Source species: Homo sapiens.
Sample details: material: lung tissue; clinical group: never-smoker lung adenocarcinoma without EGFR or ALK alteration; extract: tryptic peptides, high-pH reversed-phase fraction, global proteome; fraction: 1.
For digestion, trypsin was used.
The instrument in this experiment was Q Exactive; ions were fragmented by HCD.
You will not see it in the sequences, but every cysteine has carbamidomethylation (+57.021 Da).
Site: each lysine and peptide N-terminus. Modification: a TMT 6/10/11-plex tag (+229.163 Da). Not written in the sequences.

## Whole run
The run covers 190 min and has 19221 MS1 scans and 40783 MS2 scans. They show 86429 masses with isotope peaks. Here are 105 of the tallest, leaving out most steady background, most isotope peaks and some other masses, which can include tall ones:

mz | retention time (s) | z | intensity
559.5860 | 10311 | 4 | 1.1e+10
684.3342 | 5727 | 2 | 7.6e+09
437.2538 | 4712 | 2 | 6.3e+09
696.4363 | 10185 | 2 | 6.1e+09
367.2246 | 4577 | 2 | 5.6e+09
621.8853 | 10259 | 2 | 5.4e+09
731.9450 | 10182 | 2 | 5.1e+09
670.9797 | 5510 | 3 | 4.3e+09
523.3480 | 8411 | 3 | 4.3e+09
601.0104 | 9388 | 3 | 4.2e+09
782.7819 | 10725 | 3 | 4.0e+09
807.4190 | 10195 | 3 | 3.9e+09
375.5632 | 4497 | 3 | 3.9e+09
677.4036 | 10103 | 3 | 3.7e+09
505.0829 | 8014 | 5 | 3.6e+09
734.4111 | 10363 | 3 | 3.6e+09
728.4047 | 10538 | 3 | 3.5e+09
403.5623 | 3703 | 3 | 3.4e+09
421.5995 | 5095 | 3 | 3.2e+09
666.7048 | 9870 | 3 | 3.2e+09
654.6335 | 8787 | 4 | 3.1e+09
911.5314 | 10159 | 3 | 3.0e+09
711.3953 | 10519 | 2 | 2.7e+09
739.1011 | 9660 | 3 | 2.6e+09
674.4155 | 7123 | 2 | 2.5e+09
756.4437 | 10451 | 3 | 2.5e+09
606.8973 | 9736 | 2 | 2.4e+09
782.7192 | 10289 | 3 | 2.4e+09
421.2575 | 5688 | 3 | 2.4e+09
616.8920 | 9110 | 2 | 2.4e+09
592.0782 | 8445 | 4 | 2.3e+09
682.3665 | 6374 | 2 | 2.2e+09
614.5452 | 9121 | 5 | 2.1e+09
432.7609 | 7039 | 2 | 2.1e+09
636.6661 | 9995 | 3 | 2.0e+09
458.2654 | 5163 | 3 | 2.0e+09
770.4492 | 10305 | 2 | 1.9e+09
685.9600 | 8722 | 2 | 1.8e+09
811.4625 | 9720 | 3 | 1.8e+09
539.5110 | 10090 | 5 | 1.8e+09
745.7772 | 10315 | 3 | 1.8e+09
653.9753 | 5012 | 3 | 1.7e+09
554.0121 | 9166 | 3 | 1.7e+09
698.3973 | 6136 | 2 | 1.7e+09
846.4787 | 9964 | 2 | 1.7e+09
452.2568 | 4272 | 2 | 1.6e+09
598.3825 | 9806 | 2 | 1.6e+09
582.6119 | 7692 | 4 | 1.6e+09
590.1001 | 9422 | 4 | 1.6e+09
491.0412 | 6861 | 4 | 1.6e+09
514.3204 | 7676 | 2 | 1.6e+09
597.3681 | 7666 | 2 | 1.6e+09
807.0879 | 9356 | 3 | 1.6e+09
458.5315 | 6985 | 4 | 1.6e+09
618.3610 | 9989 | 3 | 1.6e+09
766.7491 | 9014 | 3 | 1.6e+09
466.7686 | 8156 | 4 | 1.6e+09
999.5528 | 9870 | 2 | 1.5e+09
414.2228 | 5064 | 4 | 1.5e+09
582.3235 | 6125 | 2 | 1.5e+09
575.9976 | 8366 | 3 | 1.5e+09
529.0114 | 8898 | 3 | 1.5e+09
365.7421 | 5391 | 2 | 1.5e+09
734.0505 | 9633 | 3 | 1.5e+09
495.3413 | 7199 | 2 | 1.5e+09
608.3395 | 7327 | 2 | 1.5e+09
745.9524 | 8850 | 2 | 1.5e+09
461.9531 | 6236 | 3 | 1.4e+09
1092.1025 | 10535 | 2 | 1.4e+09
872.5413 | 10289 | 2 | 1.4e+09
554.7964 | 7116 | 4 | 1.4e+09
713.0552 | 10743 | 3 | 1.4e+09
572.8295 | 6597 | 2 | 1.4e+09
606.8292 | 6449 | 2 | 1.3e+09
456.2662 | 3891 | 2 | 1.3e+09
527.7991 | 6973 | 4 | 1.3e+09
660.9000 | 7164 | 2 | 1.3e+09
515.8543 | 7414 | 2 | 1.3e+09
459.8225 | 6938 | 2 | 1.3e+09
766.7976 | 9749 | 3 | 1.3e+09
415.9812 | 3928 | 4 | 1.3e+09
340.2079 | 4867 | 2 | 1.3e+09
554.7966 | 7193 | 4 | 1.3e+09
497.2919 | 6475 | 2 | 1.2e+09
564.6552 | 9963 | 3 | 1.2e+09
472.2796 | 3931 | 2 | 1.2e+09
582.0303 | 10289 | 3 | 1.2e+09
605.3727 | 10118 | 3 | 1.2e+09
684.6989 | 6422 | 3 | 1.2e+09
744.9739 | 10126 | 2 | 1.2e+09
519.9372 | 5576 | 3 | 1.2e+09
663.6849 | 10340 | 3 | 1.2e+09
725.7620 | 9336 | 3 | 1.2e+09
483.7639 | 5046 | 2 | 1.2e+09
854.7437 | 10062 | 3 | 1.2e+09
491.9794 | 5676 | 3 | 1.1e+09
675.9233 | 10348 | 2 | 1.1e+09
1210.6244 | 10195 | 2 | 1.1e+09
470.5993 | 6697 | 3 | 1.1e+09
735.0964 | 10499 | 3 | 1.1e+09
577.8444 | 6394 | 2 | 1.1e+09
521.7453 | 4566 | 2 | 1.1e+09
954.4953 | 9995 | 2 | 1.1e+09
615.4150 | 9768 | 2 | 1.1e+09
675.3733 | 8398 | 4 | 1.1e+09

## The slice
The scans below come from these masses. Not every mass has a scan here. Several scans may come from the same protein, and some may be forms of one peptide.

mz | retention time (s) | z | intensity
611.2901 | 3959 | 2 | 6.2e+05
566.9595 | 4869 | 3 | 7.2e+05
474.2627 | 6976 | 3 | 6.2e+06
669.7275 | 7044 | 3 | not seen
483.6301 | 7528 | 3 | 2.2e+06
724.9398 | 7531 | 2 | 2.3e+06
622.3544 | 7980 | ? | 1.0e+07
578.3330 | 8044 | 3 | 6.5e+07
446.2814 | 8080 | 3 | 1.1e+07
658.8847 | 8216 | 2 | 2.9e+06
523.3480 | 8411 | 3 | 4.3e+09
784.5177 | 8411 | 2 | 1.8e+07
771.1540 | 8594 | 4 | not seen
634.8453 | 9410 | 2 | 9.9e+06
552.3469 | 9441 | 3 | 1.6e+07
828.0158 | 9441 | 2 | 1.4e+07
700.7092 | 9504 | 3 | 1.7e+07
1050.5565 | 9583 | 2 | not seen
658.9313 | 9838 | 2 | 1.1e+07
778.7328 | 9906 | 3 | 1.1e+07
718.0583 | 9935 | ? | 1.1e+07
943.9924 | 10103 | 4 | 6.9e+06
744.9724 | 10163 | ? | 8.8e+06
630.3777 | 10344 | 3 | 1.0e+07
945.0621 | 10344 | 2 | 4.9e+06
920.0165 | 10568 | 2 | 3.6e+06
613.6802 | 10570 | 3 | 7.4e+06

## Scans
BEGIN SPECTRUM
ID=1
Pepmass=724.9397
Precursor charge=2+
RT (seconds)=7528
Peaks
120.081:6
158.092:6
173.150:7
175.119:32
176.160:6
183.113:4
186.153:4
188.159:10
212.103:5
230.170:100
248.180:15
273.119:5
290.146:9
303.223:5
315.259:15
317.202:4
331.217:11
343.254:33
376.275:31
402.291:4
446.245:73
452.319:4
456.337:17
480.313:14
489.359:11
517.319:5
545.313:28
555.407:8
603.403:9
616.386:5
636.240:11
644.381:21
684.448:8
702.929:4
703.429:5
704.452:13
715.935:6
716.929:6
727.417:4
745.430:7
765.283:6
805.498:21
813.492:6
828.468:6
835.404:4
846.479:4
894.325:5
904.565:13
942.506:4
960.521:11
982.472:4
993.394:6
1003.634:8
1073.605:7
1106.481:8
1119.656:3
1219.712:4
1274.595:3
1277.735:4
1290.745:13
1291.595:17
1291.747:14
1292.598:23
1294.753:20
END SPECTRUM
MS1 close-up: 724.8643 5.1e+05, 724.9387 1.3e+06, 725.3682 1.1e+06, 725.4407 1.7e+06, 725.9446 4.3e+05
Rank 1: TDVVTTNLK (99%)
From: Vesicle-associated membrane protein-associated protein A (VAPA, Q9P0L0) (or a close relative)
Identified fragments: 230.170 [whole tag]; 303.223 [a1]; 331.217 [b1]; 376.275 [y1]; 446.245 [b2]; 489.359 [y2]; 517.319 [a3]; 545.313 [b3]; 603.403 [y3]; 616.386 [a4]; 644.381 [b4]; 704.452 [y4]; 715.935 [p-H2O 2+]; 727.417 [b5-H2O]; 745.430 [b5]; 805.498 [y5]; 828.468 [b6-H2O]; 846.479 [b6]; 904.565 [y6]; 942.506 [b7-H2O]; 960.521 [b7]; 1003.634 [y7]; 1073.605 [b8]

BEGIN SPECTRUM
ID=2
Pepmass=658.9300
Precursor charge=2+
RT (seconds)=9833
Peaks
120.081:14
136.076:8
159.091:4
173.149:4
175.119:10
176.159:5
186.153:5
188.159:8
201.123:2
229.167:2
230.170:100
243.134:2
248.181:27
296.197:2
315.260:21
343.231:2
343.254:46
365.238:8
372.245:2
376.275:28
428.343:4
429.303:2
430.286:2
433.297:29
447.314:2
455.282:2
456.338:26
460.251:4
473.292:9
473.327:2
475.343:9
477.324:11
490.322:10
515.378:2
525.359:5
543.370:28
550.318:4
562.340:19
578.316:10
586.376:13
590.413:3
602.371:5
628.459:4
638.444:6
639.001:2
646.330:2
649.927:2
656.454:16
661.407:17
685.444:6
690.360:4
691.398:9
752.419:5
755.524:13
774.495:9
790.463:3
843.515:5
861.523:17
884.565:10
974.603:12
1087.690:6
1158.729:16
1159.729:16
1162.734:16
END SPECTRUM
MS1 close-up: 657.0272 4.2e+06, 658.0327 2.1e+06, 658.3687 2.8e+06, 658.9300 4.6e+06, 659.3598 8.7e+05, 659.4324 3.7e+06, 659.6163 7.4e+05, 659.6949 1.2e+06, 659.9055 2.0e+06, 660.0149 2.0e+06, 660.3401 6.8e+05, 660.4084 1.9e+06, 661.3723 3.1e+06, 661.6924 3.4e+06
Rank 1: LLSLVEGK (99%)
From: NCK-interacting protein with SH3 domain (NCKIPSD, Q9NZQ3)
Identified fragments: 201.123 [internal LS]; 230.170 [whole tag]; 315.260 [a1]; 343.254 [b1]; 376.275 [y1]; 428.343 [a2]; 433.297 [y2]; 456.338 [b2]; 515.378 [a3]; 525.359 [b3-H2O]; 543.370 [b3]; 562.340 [y3]; 628.459 [a4]; 638.444 [b4-H2O]; 649.927 [p-H2O 2+]; 656.454 [b4]; 661.407 [y4]; 755.524 [b5]; 774.495 [y5]; 843.515 [y6-H2O]; 861.523 [y6]; 884.565 [b6]; 974.603 [y7]

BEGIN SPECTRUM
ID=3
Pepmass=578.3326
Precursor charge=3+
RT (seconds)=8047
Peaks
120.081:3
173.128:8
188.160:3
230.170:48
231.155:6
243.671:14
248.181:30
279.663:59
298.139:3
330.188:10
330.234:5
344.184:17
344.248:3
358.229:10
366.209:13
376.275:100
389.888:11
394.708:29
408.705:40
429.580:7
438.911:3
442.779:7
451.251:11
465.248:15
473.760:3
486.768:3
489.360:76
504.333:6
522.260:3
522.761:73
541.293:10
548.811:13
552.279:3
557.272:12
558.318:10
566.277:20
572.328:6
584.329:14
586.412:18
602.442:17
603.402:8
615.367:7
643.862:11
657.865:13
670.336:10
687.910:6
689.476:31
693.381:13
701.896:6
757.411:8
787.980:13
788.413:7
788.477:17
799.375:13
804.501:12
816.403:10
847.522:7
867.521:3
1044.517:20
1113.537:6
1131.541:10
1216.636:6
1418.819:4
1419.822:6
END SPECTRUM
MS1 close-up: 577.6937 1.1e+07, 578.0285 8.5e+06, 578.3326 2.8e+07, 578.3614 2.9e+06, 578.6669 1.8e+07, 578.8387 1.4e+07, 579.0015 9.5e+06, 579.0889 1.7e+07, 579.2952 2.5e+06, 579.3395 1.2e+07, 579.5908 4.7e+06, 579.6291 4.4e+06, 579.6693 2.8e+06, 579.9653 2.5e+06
Rank 1: RGDEELDSLIK (99%)
From: Histone H2A.Z (H2AZ1, P0C0S5) (or a close relative)
Identified fragments: 230.170 [whole tag]; 279.663 [b3 2+]; 344.184 [b4 2+]; 376.275 [y1]; 408.705 [b5 2+]; 465.248 [b6 2+]; 489.360 [y2]; 522.761 [b7 2+]; 541.293 [b3-NH3]; 557.272 [b8-H2O 2+]; 558.318 [b3]; 566.277 [b8 2+]; 572.328 [p-H2O 3+]; 602.442 [y3]; 670.336 [b4-NH3]; 689.476 [y4]; 788.413 [a5]; 799.375 [b5-NH3]; 804.501 [y5]; 816.403 [b5]; 1044.517 [b7]; 1113.537 [b8-H2O]; 1131.541 [b8]

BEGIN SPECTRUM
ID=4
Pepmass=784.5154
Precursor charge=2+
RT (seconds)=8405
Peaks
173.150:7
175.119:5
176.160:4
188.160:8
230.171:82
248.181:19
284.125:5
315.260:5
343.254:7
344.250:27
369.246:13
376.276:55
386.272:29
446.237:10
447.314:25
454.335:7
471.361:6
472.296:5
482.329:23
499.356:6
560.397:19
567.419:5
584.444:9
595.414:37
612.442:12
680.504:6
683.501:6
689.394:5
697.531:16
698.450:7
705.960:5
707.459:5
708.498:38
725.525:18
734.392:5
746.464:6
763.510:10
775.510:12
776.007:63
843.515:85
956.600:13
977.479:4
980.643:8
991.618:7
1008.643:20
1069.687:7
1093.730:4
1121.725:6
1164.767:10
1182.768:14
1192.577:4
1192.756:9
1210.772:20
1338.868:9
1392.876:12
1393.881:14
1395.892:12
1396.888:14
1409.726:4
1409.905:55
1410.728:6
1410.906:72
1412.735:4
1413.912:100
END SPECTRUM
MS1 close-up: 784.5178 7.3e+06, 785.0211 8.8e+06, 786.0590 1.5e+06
Rank 1: RLLLPGELAK (99%)
From: Histone H2B type 1-D (H2BC5, P58876) (or a close relative)
Identified fragments: 230.171 [whole tag]; 284.125 [internal PGE]; 376.276 [y1]; 386.272 [b1]; 447.314 [y2]; 471.361 [a2]; 482.329 [b2-NH3]; 499.356 [b2]; 560.397 [y3]; 584.444 [a3]; 595.414 [b3-NH3]; 612.442 [b3]; 697.531 [a4]; 708.498 [b4-NH3]; 725.525 [b4]; 746.464 [y5]; 775.510 [p-H2O 2+]; 776.007 [p-NH3 2+]; 843.515 [y6]; 956.600 [y7]; 980.643 [a7]; 991.618 [b7-NH3]; 1008.643 [b7]; 1069.687 [y8]; 1093.730 [a8]; 1121.725 [b8]; 1164.767 [y9-H2O]; 1182.768 [y9]; 1192.756 [b9]

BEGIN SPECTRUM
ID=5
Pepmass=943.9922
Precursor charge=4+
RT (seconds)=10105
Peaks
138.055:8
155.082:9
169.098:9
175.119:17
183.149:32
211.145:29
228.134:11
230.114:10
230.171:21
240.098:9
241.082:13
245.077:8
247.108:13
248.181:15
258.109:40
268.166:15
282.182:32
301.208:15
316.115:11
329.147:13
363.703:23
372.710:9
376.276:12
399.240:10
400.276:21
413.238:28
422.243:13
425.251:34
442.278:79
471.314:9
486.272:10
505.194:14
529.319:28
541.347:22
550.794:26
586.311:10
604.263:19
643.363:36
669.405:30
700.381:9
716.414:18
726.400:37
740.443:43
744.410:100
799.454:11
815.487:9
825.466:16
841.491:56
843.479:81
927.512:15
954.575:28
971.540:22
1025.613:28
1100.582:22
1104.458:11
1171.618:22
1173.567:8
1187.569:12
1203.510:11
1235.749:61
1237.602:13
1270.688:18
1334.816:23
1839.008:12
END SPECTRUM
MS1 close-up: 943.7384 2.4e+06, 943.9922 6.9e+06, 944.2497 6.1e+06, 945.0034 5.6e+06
Rank 1: AVENTVQEAVGQDEAVYM(ox)EEVPLALTAQVPGLR via the M+1 peak (98%)
From: Alanine--tRNA ligase, mitochondrial (AARS2, Q5JTZ9)
Identified fragments: 155.082 [internal PG]; 175.119 [y1]; 183.149 [internal PL-CO]; 211.145 [internal PL]; 228.134 [internal VQ]; 230.114 [internal QE-CO]; 230.171 [whole tag]; 240.098 [internal QE-H2O]; 245.077 [internal DE]; 258.109 [internal QE]; 268.166 [internal PGL]; 282.182 [internal PLA]; 301.208 [b1]; 316.115 [internal DEA]; 329.147 [internal QEA]; 400.276 [b2]; 425.251 [y4-NH3]; 442.278 [y4]; 505.194 [internal M(ox)EEV]; 529.319 [b3]; 541.347 [y5]; 643.363 [b4]; 669.405 [y6]; 716.414 [a5]; 726.400 [b5-H2O]; 740.443 [y7]; 744.410 [b5]; 815.487 [a6]; 825.466 [b6-H2O]; 841.491 [y8]; 843.479 [b6]; 954.575 [y9]; 971.540 [b7]; 1025.613 [y10]; 1100.582 [b8]; 1171.618 [b9]; 1235.749 [y12]; 1270.688 [b10]; 1334.816 [y13]; 1839.008 [y17-CH4SO]

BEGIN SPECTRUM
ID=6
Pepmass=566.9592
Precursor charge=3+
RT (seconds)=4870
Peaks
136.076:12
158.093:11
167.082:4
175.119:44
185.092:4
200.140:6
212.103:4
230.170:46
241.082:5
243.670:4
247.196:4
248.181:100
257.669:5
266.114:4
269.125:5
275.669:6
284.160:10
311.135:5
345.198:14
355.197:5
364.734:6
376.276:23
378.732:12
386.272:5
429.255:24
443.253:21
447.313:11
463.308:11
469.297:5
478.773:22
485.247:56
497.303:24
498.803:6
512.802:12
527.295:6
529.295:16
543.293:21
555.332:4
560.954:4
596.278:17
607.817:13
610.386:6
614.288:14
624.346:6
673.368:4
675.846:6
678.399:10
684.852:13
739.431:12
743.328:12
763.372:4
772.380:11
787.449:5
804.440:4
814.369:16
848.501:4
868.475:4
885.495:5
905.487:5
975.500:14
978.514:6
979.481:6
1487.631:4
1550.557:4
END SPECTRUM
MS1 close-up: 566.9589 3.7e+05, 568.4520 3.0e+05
Rank 1: RQLEEAEEE(-h2o)AQR (85%)
From: Myosin-9 (MYH9, P35579)
Identified fragments: 158.093 [y1-NH3]; 175.119 [y1]; 230.170 [whole tag]; 241.082 [internal EE(-h2o)]; 257.669 [b2 2+]; 311.135 [internal E(-h2o)AQ]; 378.732 [b4 2+]; 386.272 [b1]; 443.253 [b5 2+]; 478.773 [b6 2+]; 485.247 [y4]; 497.303 [b2-NH3]; 543.293 [b7 2+]; 560.954 [p-H2O 3+]; 596.278 [y5-H2O]; 607.817 [b8 2+]; 610.386 [b3-NH3]; 614.288 [y5]; 739.431 [b4-NH3]; 743.328 [y6]; 814.369 [y7]; 868.475 [b5-NH3]; 885.495 [b5]

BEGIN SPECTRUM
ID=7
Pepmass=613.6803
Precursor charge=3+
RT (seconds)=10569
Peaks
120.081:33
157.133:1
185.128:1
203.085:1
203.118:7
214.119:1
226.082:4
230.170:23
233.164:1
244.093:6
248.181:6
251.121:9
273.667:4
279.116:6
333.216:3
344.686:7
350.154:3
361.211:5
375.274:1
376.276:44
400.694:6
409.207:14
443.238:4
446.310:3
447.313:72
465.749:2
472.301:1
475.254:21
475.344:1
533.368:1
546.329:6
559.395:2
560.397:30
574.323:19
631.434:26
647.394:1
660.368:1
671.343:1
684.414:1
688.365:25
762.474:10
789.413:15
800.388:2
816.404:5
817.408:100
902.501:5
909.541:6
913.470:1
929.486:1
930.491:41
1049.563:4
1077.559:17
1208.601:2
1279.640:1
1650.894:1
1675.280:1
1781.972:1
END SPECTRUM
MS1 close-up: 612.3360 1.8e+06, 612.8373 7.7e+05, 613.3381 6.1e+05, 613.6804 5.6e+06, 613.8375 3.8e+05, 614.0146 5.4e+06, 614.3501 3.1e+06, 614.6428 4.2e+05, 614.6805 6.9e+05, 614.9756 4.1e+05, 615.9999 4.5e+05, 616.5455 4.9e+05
Rank 1: MNVNEIFMAIAK (99%)
From: Ras-related protein Rab-5C (RAB5C, P51148) (or a close relative)
Identified fragments: 120.081 [immonium F]; 157.133 [internal AI-CO]; 185.128 [internal AI]; 203.085 [internal MA]; 214.119 [internal NV]; 226.082 [internal NE-H2O]; 230.170 [whole tag]; 244.093 [internal NE]; 251.121 [internal FM-CO]; 279.116 [internal FM]; 333.216 [a1]; 350.154 [internal FMA]; 361.211 [b1]; 376.276 [y1]; 447.313 [y2]; 475.254 [b2]; 546.329 [a3]; 560.397 [y3]; 574.323 [b3]; 631.434 [y4]; 660.368 [a4]; 671.343 [b4-NH3]; 688.365 [b4]; 762.474 [y5]; 789.413 [a5]; 800.388 [b5-NH3]; 817.408 [b5]; 902.501 [a6]; 909.541 [y6]; 913.470 [b6-NH3]; 930.491 [b6]; 1049.563 [a7]; 1077.559 [b7]; 1208.601 [b8]; 1279.640 [b9]

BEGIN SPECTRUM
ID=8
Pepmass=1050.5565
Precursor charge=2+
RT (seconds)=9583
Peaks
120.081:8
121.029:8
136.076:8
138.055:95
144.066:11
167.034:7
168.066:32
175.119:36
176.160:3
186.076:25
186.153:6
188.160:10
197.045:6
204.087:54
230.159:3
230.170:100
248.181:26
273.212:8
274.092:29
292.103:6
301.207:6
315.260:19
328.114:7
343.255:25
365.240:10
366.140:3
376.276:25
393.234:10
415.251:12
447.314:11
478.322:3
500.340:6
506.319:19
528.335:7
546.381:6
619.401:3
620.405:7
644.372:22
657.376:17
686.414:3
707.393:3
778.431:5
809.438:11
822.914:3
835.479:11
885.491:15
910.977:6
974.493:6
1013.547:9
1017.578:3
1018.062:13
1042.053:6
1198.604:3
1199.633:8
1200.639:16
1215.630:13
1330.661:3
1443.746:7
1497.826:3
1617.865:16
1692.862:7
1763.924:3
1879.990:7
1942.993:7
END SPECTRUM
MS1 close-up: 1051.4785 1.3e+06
Rank 1: ANLQ(deam)IDQINTDLNLER (99%)
From: Myosin-9 (MYH9, P35579)
Identified fragments: 175.119 [y1]; 230.170 [whole tag]; 273.212 [a1]; 301.207 [b1]; 415.251 [b2]; 500.340 [a3]; 528.335 [b3]; 644.372 [y5]; 657.376 [b4]; 885.491 [b6]; 974.493 [y8]; 1013.547 [b7]; 1042.053 [p-NH3 2+]; 1198.604 [y10-NH3]; 1215.630 [y10]; 1330.661 [y11]; 1443.746 [y12]

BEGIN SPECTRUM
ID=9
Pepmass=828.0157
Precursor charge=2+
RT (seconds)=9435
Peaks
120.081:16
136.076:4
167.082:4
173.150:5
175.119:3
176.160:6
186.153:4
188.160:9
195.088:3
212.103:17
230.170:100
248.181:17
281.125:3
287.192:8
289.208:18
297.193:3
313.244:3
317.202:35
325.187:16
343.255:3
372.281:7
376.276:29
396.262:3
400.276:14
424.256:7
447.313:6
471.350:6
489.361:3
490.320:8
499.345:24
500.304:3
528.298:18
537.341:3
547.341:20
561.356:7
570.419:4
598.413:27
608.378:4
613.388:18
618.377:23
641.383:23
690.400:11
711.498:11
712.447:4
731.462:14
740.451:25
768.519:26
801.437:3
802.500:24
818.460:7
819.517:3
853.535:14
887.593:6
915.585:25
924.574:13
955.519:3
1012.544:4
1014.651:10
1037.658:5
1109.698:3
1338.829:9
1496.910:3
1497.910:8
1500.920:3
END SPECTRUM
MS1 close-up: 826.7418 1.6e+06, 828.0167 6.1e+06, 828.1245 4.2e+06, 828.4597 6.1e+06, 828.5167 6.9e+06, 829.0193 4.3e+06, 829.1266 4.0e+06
Rank 1: SPNIVIALAGNK (99%)
From: Ras-related protein Rab-5C (RAB5C, P51148)
Identified fragments: 212.103 [internal PN]; 230.170 [whole tag]; 289.208 [a1]; 317.202 [b1]; 325.187 [internal PNI]; 376.276 [y1]; 424.256 [internal PNIV]; 490.320 [y2]; 500.304 [a3]; 528.298 [b3]; 537.341 [internal PNIVI]; 547.341 [y3]; 608.378 [internal PNIVIA]; 613.388 [a4]; 618.377 [y4]; 641.383 [b4]; 731.462 [y5]; 740.451 [b5]; 802.500 [y6]; 853.535 [b6]; 915.585 [y7]; 924.574 [b7]; 1014.651 [y8]; 1037.658 [b8]; 1338.829 [y11]

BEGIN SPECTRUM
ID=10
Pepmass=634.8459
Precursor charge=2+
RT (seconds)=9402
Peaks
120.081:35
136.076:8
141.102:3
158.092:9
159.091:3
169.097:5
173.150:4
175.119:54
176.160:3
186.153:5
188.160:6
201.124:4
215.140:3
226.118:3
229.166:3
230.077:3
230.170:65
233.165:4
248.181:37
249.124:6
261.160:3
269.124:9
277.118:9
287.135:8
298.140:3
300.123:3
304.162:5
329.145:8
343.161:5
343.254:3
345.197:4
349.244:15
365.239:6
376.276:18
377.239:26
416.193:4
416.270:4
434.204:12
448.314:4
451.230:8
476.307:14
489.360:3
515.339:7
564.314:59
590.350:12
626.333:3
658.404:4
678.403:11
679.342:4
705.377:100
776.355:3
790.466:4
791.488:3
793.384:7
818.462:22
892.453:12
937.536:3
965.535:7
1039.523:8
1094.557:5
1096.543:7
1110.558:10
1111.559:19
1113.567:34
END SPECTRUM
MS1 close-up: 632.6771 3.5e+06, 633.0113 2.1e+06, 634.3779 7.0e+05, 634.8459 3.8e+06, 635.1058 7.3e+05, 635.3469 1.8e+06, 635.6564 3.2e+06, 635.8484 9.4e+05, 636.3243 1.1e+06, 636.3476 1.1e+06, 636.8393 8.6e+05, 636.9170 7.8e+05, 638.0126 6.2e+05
Rank 1: FVNDIFER (99%)
From: Histone H2B type 1-D (H2BC5, P58876) (or a close relative)
Identified fragments: 120.081 [immonium F]; 158.092 [y1-NH3]; 175.119 [y1]; 230.077 [internal ND]; 230.170 [whole tag]; 233.165 [internal IF-CO]; 249.124 [internal FE-CO]; 261.160 [internal IF]; 277.118 [internal FE]; 287.135 [y2-NH3]; 304.162 [y2]; 329.145 [internal VND]; 343.161 [internal NDI]; 349.244 [a1]; 377.239 [b1]; 434.204 [y3-NH3]; 448.314 [a2]; 451.230 [y3]; 476.307 [b2]; 564.314 [y4]; 590.350 [b3]; 626.333 [p-NH3 2+]; 679.342 [y5]; 705.377 [b4]; 776.355 [y6-NH3]; 790.466 [a5]; 793.384 [y6]; 818.462 [b5]; 892.453 [y7]; 937.536 [a6]; 965.535 [b6]

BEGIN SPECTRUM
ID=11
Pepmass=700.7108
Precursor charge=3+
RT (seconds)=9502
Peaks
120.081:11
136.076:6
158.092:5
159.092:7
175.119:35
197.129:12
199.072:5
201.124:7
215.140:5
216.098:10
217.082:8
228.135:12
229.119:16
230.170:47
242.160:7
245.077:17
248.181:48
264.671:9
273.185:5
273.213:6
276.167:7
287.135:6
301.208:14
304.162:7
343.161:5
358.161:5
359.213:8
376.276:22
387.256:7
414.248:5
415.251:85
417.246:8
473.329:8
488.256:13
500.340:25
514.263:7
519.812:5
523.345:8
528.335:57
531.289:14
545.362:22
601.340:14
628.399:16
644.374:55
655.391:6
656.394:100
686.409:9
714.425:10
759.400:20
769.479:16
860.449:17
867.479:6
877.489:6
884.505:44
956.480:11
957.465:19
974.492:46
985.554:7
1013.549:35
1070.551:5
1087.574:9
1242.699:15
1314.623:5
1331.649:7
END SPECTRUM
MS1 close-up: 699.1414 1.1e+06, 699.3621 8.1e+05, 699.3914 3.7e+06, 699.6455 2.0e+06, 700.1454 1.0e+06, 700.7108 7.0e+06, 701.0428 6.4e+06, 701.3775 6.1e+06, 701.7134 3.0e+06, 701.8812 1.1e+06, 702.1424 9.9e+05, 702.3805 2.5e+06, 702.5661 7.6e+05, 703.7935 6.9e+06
Same neutral mass as scan 8, at another charge. A modification may sit on another residue here, which would move the fragments between the two sites. Shared peaks include scan 8's b1, b2, b3, b7, y1, y5 and y8.
Rank 1: ANLQIDQ(deam)INTDLNLER (99%)
From: Myosin-9 (MYH9, P35579)
Identified fragments: 158.092 [y1-NH3]; 175.119 [y1]; 199.072 [internal TD-H2O]; 201.124 [internal ID-CO]; 216.098 [internal NT]; 217.082 [internal TD]; 228.135 [internal NL]; 229.119 [internal ID]; 230.170 [whole tag]; 245.077 [internal DQ(deam)]; 273.213 [a1]; 287.135 [y2-NH3]; 301.208 [b1]; 304.162 [y2]; 343.161 [internal DLN]; 358.161 [internal IDQ(deam)]; 387.256 [a2]; 415.251 [b2]; 417.246 [y3]; 500.340 [a3]; 514.263 [y4-NH3]; 528.335 [b3]; 531.289 [y4]; 628.399 [a4]; 644.374 [y5]; 656.394 [b4]; 759.400 [y6]; 769.479 [b5]; 860.449 [y7]; 867.479 [b6-NH3]; 884.505 [b6]; 956.480 [y8-H2O]; 957.465 [y8-NH3]; 974.492 [y8]; 985.554 [a7]; 1013.549 [b7]; 1070.551 [y9-NH3]; 1087.574 [y9]; 1314.623 [y11-NH3]; 1331.649 [y11]

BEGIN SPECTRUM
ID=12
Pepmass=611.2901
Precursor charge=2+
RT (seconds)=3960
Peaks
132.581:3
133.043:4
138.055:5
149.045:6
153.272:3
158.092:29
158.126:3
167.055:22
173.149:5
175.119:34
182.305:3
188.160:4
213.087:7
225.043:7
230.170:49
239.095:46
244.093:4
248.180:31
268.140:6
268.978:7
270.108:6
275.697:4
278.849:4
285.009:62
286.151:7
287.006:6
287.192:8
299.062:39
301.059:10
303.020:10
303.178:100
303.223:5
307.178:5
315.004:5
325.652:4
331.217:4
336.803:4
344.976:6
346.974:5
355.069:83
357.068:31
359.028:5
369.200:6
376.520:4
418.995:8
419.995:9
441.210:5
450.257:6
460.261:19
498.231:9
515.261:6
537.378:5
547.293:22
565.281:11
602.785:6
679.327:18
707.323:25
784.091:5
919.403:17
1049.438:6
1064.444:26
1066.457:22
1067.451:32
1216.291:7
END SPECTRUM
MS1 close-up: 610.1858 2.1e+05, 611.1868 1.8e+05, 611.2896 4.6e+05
Rank 1: TESCPDGAR (95%)
From: Papilin (PAPLN, O95428)
Identified fragments: 133.043 [immonium C(cam)]; 158.092 [y1-NH3]; 175.119 [y1]; 230.170 [whole tag]; 244.093 [internal DGA]; 270.108 [internal PDG]; 286.151 [y3-NH3]; 303.178 [y3]; 303.223 [a1]; 331.217 [b1]; 460.261 [b2]; 498.231 [y5-NH3]; 515.261 [y5]; 547.293 [b3]; 679.327 [a4]; 707.323 [b4]; 919.403 [b6]

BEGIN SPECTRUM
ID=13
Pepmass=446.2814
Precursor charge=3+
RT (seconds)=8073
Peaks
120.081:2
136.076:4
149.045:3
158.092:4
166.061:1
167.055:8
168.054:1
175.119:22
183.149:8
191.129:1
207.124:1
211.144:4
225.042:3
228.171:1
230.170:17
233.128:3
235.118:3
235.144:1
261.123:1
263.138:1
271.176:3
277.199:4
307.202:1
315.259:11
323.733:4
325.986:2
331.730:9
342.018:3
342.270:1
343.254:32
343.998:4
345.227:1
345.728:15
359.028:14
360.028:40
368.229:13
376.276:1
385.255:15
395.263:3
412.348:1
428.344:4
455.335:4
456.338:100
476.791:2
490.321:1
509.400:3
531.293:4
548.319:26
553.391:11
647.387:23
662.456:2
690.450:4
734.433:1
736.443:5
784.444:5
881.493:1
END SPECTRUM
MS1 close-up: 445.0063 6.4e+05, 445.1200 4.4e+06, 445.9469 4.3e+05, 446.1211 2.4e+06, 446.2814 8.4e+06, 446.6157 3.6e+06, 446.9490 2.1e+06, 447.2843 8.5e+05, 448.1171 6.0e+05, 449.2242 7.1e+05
Rank 1: ILPHVYPIR (99%)
From: Long-chain fatty acid transport protein 1 (SLC27A1, Q6PCB7)
Identified fragments: 136.076 [immonium Y]; 158.092 [y1-NH3]; 175.119 [y1]; 183.149 [internal LP-CO]; 207.124 [internal PH-CO]; 211.144 [internal LP]; 230.170 [whole tag]; 233.128 [internal YP-CO]; 235.118 [internal PH]; 235.144 [internal VY-CO]; 261.123 [internal YP]; 263.138 [internal VY]; 271.176 [y2-NH3]; 315.259 [a1]; 343.254 [b1]; 345.728 [b4 2+]; 368.229 [y3-NH3]; 385.255 [y3]; 395.263 [b5 2+]; 428.344 [a2]; 456.338 [b2]; 476.791 [b6 2+]; 531.293 [y4-NH3]; 548.319 [y4]; 553.391 [b3]; 647.387 [y5]; 662.456 [a4]; 690.450 [b4]; 784.444 [y6]; 881.493 [y7]

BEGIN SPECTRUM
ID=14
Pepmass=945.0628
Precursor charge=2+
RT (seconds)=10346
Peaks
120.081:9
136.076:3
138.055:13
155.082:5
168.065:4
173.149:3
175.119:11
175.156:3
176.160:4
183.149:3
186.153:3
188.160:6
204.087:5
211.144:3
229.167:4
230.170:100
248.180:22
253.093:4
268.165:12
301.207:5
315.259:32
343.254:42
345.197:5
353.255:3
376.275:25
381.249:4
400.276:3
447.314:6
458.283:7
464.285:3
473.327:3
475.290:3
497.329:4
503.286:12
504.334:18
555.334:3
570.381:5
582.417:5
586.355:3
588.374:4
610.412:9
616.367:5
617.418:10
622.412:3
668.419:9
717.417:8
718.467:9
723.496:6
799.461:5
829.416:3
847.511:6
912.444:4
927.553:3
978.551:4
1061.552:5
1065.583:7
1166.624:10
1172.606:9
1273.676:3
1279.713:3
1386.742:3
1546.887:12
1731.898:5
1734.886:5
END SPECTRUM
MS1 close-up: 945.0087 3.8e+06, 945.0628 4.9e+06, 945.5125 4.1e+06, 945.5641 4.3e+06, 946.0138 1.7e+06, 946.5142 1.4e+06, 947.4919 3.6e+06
Rank 1: LPGLITSMETIGAK (99%)
From: Exocyst complex component 7 (EXOC7, Q9UPT5)
Identified fragments: 230.170 [whole tag]; 268.165 [internal PGL]; 315.259 [a1]; 343.254 [b1]; 376.275 [y1]; 381.249 [internal PGLI]; 447.314 [y2]; 497.329 [b3]; 504.334 [y3]; 582.417 [a4]; 610.412 [b4]; 617.418 [y4]; 718.467 [y5]; 723.496 [b5]; 847.511 [y6]; 978.551 [y7]; 1065.583 [y8]; 1166.624 [y9]; 1279.713 [y10]
Probably co-isolated: LCITPLVCVLNSDR (2+), giving 175.119 [y1]; 503.286 [b2]; 616.367 [b3]; 717.417 [b4]; 927.553 [b6]; 1172.606 [y10]; 1386.742 [y12]

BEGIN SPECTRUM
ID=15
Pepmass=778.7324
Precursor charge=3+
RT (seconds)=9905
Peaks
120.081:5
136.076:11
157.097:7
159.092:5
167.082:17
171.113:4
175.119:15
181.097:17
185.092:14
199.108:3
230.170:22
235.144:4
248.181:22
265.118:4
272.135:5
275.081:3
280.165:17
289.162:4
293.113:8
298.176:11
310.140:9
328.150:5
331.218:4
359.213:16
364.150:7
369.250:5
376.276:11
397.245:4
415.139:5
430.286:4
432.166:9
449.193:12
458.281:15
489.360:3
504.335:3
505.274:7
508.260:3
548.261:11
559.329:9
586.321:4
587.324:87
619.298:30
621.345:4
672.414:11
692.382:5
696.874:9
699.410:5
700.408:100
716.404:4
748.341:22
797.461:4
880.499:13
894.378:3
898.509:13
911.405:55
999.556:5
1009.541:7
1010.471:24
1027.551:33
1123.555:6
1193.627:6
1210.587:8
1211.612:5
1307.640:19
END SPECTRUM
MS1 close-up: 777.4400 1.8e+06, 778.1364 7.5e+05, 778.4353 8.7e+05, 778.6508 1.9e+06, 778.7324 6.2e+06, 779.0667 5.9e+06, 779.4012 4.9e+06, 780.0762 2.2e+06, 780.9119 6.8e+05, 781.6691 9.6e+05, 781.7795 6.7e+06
Rank 1: EVELPTEPSLVYEAVCNR (99%)
From: Receptor-interacting serine/threonine-protein kinase 3 (RIPK3, Q9Y572)
Identified fragments: 136.076 [immonium Y]; 157.097 [internal PS-CO]; 167.082 [internal PS-H2O]; 171.113 [internal AV]; 175.119 [y1]; 181.097 [internal PT-H2O]; 185.092 [internal PS]; 199.108 [internal PT]; 230.170 [whole tag]; 265.118 [internal YE-CO]; 272.135 [y2-NH3]; 275.081 [internal CN]; 280.165 [internal PSL-H2O]; 289.162 [y2]; 293.113 [internal YE]; 298.176 [internal PSL]; 310.140 [internal PTE-H2O]; 328.150 [internal PTE]; 331.218 [a1]; 359.213 [b1]; 364.150 [internal YEA]; 397.245 [internal PSLV]; 430.286 [a2]; 432.166 [y3-NH3]; 449.193 [y3]; 458.281 [b2]; 548.261 [y4]; 559.329 [a3]; 587.324 [b3]; 619.298 [y5]; 672.414 [a4]; 700.408 [b4]; 748.341 [y6]; 797.461 [b5]; 880.499 [b6-H2O]; 894.378 [y7-NH3]; 898.509 [b6]; 911.405 [y7]; 999.556 [a7]; 1009.541 [b7-H2O]; 1010.471 [y8]; 1027.551 [b7]; 1123.555 [y9]; 1193.627 [b9-H2O]; 1210.587 [y10]; 1307.640 [y11]

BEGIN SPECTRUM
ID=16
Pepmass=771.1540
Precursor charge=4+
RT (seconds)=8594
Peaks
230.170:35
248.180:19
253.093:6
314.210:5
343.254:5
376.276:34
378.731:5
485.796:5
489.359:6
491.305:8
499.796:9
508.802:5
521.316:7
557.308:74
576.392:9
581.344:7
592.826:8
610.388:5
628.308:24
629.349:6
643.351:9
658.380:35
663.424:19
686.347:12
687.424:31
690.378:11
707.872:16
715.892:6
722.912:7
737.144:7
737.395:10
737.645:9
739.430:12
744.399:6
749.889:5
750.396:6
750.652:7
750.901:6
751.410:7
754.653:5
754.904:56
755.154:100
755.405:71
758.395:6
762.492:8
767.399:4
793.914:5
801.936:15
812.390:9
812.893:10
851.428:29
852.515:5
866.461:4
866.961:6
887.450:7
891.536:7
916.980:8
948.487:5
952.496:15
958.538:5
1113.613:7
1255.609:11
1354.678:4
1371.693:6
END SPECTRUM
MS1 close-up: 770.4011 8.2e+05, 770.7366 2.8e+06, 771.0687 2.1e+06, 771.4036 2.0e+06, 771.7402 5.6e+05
Rank 1: LQRELEDATETADAM(ox)NREVSSLK via the M+1 peak (99%)
From: Myosin-9 (MYH9, P35579)
Identified fragments: 230.170 [whole tag]; 314.210 [b3 2+]; 343.254 [b1]; 376.276 [y1]; 378.731 [b4 2+]; 489.359 [y2]; 499.796 [b6 2+]; 557.308 [b7 2+]; 576.392 [y3]; 581.344 [y8 2+]; 592.826 [b8 2+]; 610.388 [b3-NH3]; 643.351 [b9 2+]; 658.380 [y10-CH4SO 2+]; 663.424 [y4]; 690.378 [y10 2+]; 707.872 [b10 2+]; 739.430 [b4-NH3]; 749.889 [b11-NH3 2+]; 750.396 [b11-NH3 2+ isotope]; 750.901 [b11-NH3 2+ 2nd isotope]; 754.904 [p-CH4SO 4+]; 755.154 [p-CH4SO 4+ isotope]; 755.405 [p-CH4SO 4+ 2nd isotope]; 758.395 [b11 2+]; 762.492 [y5]; 793.914 [b12 2+]; 851.428 [b13 2+]; 852.515 [b5-NH3]; 891.536 [y6]; 1113.613 [b7]

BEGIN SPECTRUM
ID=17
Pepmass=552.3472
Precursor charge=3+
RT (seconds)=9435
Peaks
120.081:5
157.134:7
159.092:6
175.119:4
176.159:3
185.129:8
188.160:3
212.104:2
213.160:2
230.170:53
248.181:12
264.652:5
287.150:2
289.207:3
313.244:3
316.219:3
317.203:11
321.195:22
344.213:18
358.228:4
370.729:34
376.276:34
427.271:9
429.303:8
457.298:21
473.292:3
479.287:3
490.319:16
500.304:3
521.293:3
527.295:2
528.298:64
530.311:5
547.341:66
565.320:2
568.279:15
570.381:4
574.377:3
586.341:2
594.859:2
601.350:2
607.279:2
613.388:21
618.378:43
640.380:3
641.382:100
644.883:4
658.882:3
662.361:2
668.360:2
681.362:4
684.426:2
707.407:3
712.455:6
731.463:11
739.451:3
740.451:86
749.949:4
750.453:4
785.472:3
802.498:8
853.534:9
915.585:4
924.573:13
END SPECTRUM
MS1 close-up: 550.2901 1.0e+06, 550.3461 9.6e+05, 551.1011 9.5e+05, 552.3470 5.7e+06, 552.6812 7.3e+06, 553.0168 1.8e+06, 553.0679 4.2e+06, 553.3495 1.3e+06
Same neutral mass as scan 9, in a different charge state and at about the same time. Recurring here: scan 9's b7, y1, y2, y3, y4, y5, y6 and y7.
Rank 1: SPNIVIALAGNK (99%)
From: Ras-related protein Rab-5C (RAB5C, P51148)
Identified fragments: 157.134 [internal IA-CO]; 185.129 [internal IA]; 212.104 [internal PN]; 213.160 [internal IV]; 230.170 [whole tag]; 289.207 [a1]; 317.203 [b1]; 376.276 [y1]; 473.292 [y2-NH3]; 490.319 [y2]; 500.304 [a3]; 528.298 [b3]; 530.311 [y3-NH3]; 547.341 [y3]; 601.350 [y4-NH3]; 613.388 [a4]; 618.378 [y4]; 641.382 [b4]; 712.455 [a5]; 731.463 [y5]; 740.451 [b5]; 785.472 [y6-NH3]; 802.498 [y6]; 853.534 [b6]; 915.585 [y7]; 924.573 [b7]

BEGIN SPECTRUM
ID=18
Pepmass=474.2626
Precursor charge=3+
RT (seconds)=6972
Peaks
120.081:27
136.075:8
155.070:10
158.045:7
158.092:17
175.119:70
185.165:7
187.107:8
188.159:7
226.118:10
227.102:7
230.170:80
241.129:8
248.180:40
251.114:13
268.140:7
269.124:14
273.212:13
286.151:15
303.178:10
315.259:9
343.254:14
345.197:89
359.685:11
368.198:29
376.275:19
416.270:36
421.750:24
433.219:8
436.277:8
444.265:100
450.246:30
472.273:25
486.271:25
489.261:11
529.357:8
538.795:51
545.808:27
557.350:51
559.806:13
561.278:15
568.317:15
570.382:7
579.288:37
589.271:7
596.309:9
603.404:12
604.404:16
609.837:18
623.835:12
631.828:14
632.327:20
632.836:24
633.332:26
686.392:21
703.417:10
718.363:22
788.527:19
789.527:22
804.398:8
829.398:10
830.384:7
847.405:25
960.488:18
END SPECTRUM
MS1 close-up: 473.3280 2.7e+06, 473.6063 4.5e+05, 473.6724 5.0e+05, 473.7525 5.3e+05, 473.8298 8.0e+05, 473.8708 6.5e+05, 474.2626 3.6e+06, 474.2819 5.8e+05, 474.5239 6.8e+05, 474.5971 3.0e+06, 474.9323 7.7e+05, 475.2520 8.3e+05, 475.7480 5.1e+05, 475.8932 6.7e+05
Rank 1: DVLEREFQR (99%)
From: AMP deaminase 2 (AMPD2, Q01433)
Identified fragments: 120.081 [immonium F]; 158.092 [y1-NH3]; 175.119 [y1]; 230.170 [whole tag]; 286.151 [y2-NH3]; 303.178 [y2]; 345.197 [b1]; 359.685 [y5-NH3 2+]; 368.198 [y5 2+]; 416.270 [a2]; 421.750 [b5 2+]; 433.219 [y3-NH3]; 444.265 [b2]; 450.246 [y3]; 486.271 [b6 2+]; 489.261 [y7 2+]; 529.357 [a3]; 538.795 [y8 2+]; 557.350 [b3]; 559.806 [b7 2+]; 561.278 [y4-H2O]; 579.288 [y4]; 623.835 [b8 2+]; 686.392 [b4]; 718.363 [y5-NH3]; 847.405 [y6-NH3]; 960.488 [y7-NH3]

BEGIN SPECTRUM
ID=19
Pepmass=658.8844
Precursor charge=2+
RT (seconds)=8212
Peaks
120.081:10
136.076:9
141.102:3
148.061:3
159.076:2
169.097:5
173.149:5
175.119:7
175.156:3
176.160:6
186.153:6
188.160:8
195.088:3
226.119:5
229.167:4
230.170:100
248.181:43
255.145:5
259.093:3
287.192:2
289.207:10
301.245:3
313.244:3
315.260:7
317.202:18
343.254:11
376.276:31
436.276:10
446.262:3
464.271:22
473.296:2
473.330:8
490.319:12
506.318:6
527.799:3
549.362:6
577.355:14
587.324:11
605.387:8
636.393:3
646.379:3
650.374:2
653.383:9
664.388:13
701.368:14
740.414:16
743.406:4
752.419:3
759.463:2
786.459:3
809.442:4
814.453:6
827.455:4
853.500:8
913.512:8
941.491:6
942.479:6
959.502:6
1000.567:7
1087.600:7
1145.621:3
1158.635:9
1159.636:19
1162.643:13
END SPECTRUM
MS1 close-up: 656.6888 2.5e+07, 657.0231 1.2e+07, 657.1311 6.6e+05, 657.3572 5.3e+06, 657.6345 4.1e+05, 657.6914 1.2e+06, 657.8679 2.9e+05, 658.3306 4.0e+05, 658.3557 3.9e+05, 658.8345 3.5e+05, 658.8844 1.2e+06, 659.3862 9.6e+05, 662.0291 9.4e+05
Rank 1: SFLSYNK (99%)
From: RUN and FYVE domain-containing protein 2 (RUFY2, Q8WXA3)
Identified fragments: 120.081 [immonium F]; 136.076 [immonium Y]; 230.170 [whole tag]; 289.207 [a1]; 317.202 [b1]; 376.276 [y1]; 436.276 [a2]; 446.262 [b2-H2O]; 464.271 [b2]; 473.296 [y2-NH3]; 490.319 [y2]; 549.362 [a3]; 577.355 [b3]; 636.393 [a4]; 646.379 [b4-H2O]; 650.374 [p-NH3 2+]; 653.383 [y3]; 664.388 [b4]; 740.414 [y4]; 809.442 [b5-H2O]; 827.455 [b5]; 853.500 [y5]; 941.491 [b6]; 1000.567 [y6]

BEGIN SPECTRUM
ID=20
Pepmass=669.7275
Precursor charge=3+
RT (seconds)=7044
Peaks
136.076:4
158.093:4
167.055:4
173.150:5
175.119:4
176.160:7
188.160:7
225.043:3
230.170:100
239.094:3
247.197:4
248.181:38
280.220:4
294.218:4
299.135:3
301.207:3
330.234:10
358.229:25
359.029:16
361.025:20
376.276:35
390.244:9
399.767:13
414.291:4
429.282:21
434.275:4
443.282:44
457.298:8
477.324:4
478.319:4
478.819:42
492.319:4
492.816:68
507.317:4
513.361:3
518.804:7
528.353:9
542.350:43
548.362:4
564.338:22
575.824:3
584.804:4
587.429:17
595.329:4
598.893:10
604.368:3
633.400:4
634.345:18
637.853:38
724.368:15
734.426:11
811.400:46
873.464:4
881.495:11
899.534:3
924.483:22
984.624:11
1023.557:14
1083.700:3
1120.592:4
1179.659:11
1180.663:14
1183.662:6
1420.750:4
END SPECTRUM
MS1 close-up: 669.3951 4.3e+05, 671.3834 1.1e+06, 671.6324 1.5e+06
Rank 1: KPNSVVISCGMK (99%)
From: Developmentally-regulated GTP-binding protein 2 (DRG2, P55039)
Identified fragments: 230.170 [whole tag]; 294.218 [b1 2+]; 299.135 [internal PNS]; 376.276 [y1]; 399.767 [b3 2+]; 434.275 [b4-H2O 2+]; 443.282 [b4 2+]; 492.816 [b5 2+]; 507.317 [y2]; 542.350 [b6 2+]; 564.338 [y3]; 587.429 [b1]; 598.893 [b7 2+]; 633.400 [b8-H2O 2+]; 724.368 [y4]; 811.400 [y5]; 924.483 [y6]; 984.624 [b5]; 1023.557 [y7]; 1083.700 [b6]; 1420.750 [y11]

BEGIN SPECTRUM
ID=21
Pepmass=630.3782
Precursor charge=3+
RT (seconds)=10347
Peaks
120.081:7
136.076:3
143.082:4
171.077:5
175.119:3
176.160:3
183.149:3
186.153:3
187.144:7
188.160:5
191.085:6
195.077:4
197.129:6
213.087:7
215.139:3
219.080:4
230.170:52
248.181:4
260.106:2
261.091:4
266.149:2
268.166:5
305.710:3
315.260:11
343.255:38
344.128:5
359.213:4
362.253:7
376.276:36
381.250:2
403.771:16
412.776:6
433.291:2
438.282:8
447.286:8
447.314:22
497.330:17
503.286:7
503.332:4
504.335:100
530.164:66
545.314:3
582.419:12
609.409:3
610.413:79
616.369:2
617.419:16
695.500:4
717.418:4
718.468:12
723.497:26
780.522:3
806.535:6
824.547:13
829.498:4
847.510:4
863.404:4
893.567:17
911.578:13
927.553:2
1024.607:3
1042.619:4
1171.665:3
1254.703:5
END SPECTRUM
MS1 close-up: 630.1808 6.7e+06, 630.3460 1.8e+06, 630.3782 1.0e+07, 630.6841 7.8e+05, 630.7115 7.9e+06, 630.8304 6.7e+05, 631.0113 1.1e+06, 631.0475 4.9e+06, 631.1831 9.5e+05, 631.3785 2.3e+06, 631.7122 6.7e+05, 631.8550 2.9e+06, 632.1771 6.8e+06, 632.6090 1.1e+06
The same neutral mass as scan 14, in a different charge state and at about the same time. Shared peaks include that scan's b4, b5, y1, y2, y3, y4, y5 and y6.
Rank 1: LPGLITSMETIGAK (99%)
From: Exocyst complex component 7 (EXOC7, Q9UPT5)
Identified fragments: 187.144 [internal IT-CO]; 191.085 [internal SM-CO]; 197.129 [internal IT-H2O]; 215.139 [internal IT]; 219.080 [internal SM]; 230.170 [whole tag]; 261.091 [internal ME]; 268.166 [internal PGL]; 315.260 [a1]; 343.255 [b1]; 376.276 [y1]; 381.250 [internal PGLI]; 447.314 [y2]; 497.330 [b3]; 504.335 [y3]; 582.419 [a4]; 610.413 [b4]; 617.419 [y4]; 695.500 [a5]; 718.468 [y5]; 723.497 [b5]; 806.535 [b6-H2O]; 824.547 [b6]; 829.498 [y6-H2O]; 847.510 [y6]; 893.567 [b7-H2O]; 911.578 [b7]; 1024.607 [b8-H2O]; 1042.619 [b8]; 1171.665 [b9]; 1254.703 [b10-H2O]

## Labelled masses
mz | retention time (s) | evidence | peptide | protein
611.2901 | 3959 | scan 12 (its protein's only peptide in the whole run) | TESCPDGAR | PAPLN (rests on one peptide)
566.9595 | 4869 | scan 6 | RQLEEAEEE(-h2o)AQR | MYH9
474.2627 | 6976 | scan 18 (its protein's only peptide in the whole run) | DVLEREFQR | AMPD2 (rests on one peptide)
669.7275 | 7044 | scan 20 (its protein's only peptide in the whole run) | KPNSVVISCGMK | DRG2 (rests on one peptide)
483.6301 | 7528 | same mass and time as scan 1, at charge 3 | TDVVTTNLK | VAPA (or a close relative)
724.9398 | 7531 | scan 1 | TDVVTTNLK | VAPA (or a close relative)
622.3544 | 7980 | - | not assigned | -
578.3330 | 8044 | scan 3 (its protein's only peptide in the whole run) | RGDEELDSLIK | H2AZ1 (or a close relative) (rests on one peptide)
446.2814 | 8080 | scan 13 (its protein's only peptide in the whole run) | ILPHVYPIR | SLC27A1 (rests on one peptide)
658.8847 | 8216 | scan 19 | SFLSYNK | RUFY2
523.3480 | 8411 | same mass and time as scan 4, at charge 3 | RLLLPGELAK | H2BC5 (or a close relative)
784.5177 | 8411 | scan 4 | RLLLPGELAK | H2BC5 (or a close relative)
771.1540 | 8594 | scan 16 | LQRELEDATETADAM(ox)NREVSSLK via the M+1 peak | MYH9
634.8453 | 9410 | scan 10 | FVNDIFER | H2BC5 (or a close relative)
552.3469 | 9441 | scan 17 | SPNIVIALAGNK | RAB5C
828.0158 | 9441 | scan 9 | SPNIVIALAGNK | RAB5C
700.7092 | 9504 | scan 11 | ANLQIDQ(deam)INTDLNLER | MYH9
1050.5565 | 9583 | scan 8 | ANLQ(deam)IDQINTDLNLER | MYH9
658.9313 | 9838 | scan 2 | LLSLVEGK | NCKIPSD
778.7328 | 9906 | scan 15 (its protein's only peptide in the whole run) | EVELPTEPSLVYEAVCNR | RIPK3 (rests on one peptide)
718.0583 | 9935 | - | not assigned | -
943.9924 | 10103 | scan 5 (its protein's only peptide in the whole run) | AVENTVQEAVGQDEAVYM(ox)EEVPLALTAQVPGLR via the M+1 peak | AARS2 (rests on one peptide)
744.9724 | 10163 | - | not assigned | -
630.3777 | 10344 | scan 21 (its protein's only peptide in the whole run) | LPGLITSMETIGAK | EXOC7 (rests on one peptide)
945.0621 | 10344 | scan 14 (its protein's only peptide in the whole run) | LPGLITSMETIGAK | EXOC7 (rests on one peptide)
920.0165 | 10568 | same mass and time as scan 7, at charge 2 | MNVNEIFMAIAK | RAB5C (or a close relative)
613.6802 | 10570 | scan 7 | MNVNEIFMAIAK | RAB5C (or a close relative)

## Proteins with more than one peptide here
- Scans 4 and 10: 2 peptides of Histone H2B type 1-D (H2BC5, P58876). These scans cover residues 66-73 and 100-109 of its 126 residues. Each could also come from a close relative.
- Scans 6, 8, 11 and 16: 3 peptides of Myosin-9 (MYH9, P35579). These scans cover residues 1755-1770, 1877-1888 and 1896-1918 of its 1960 residues.
- Scans 7, 9 and 17: 2 peptides of Ras-related protein Rab-5C (RAB5C, P51148). These scans cover residues 124-135 and 169-180 of its 216 residues. 1 of the peptides could also come from a close relative.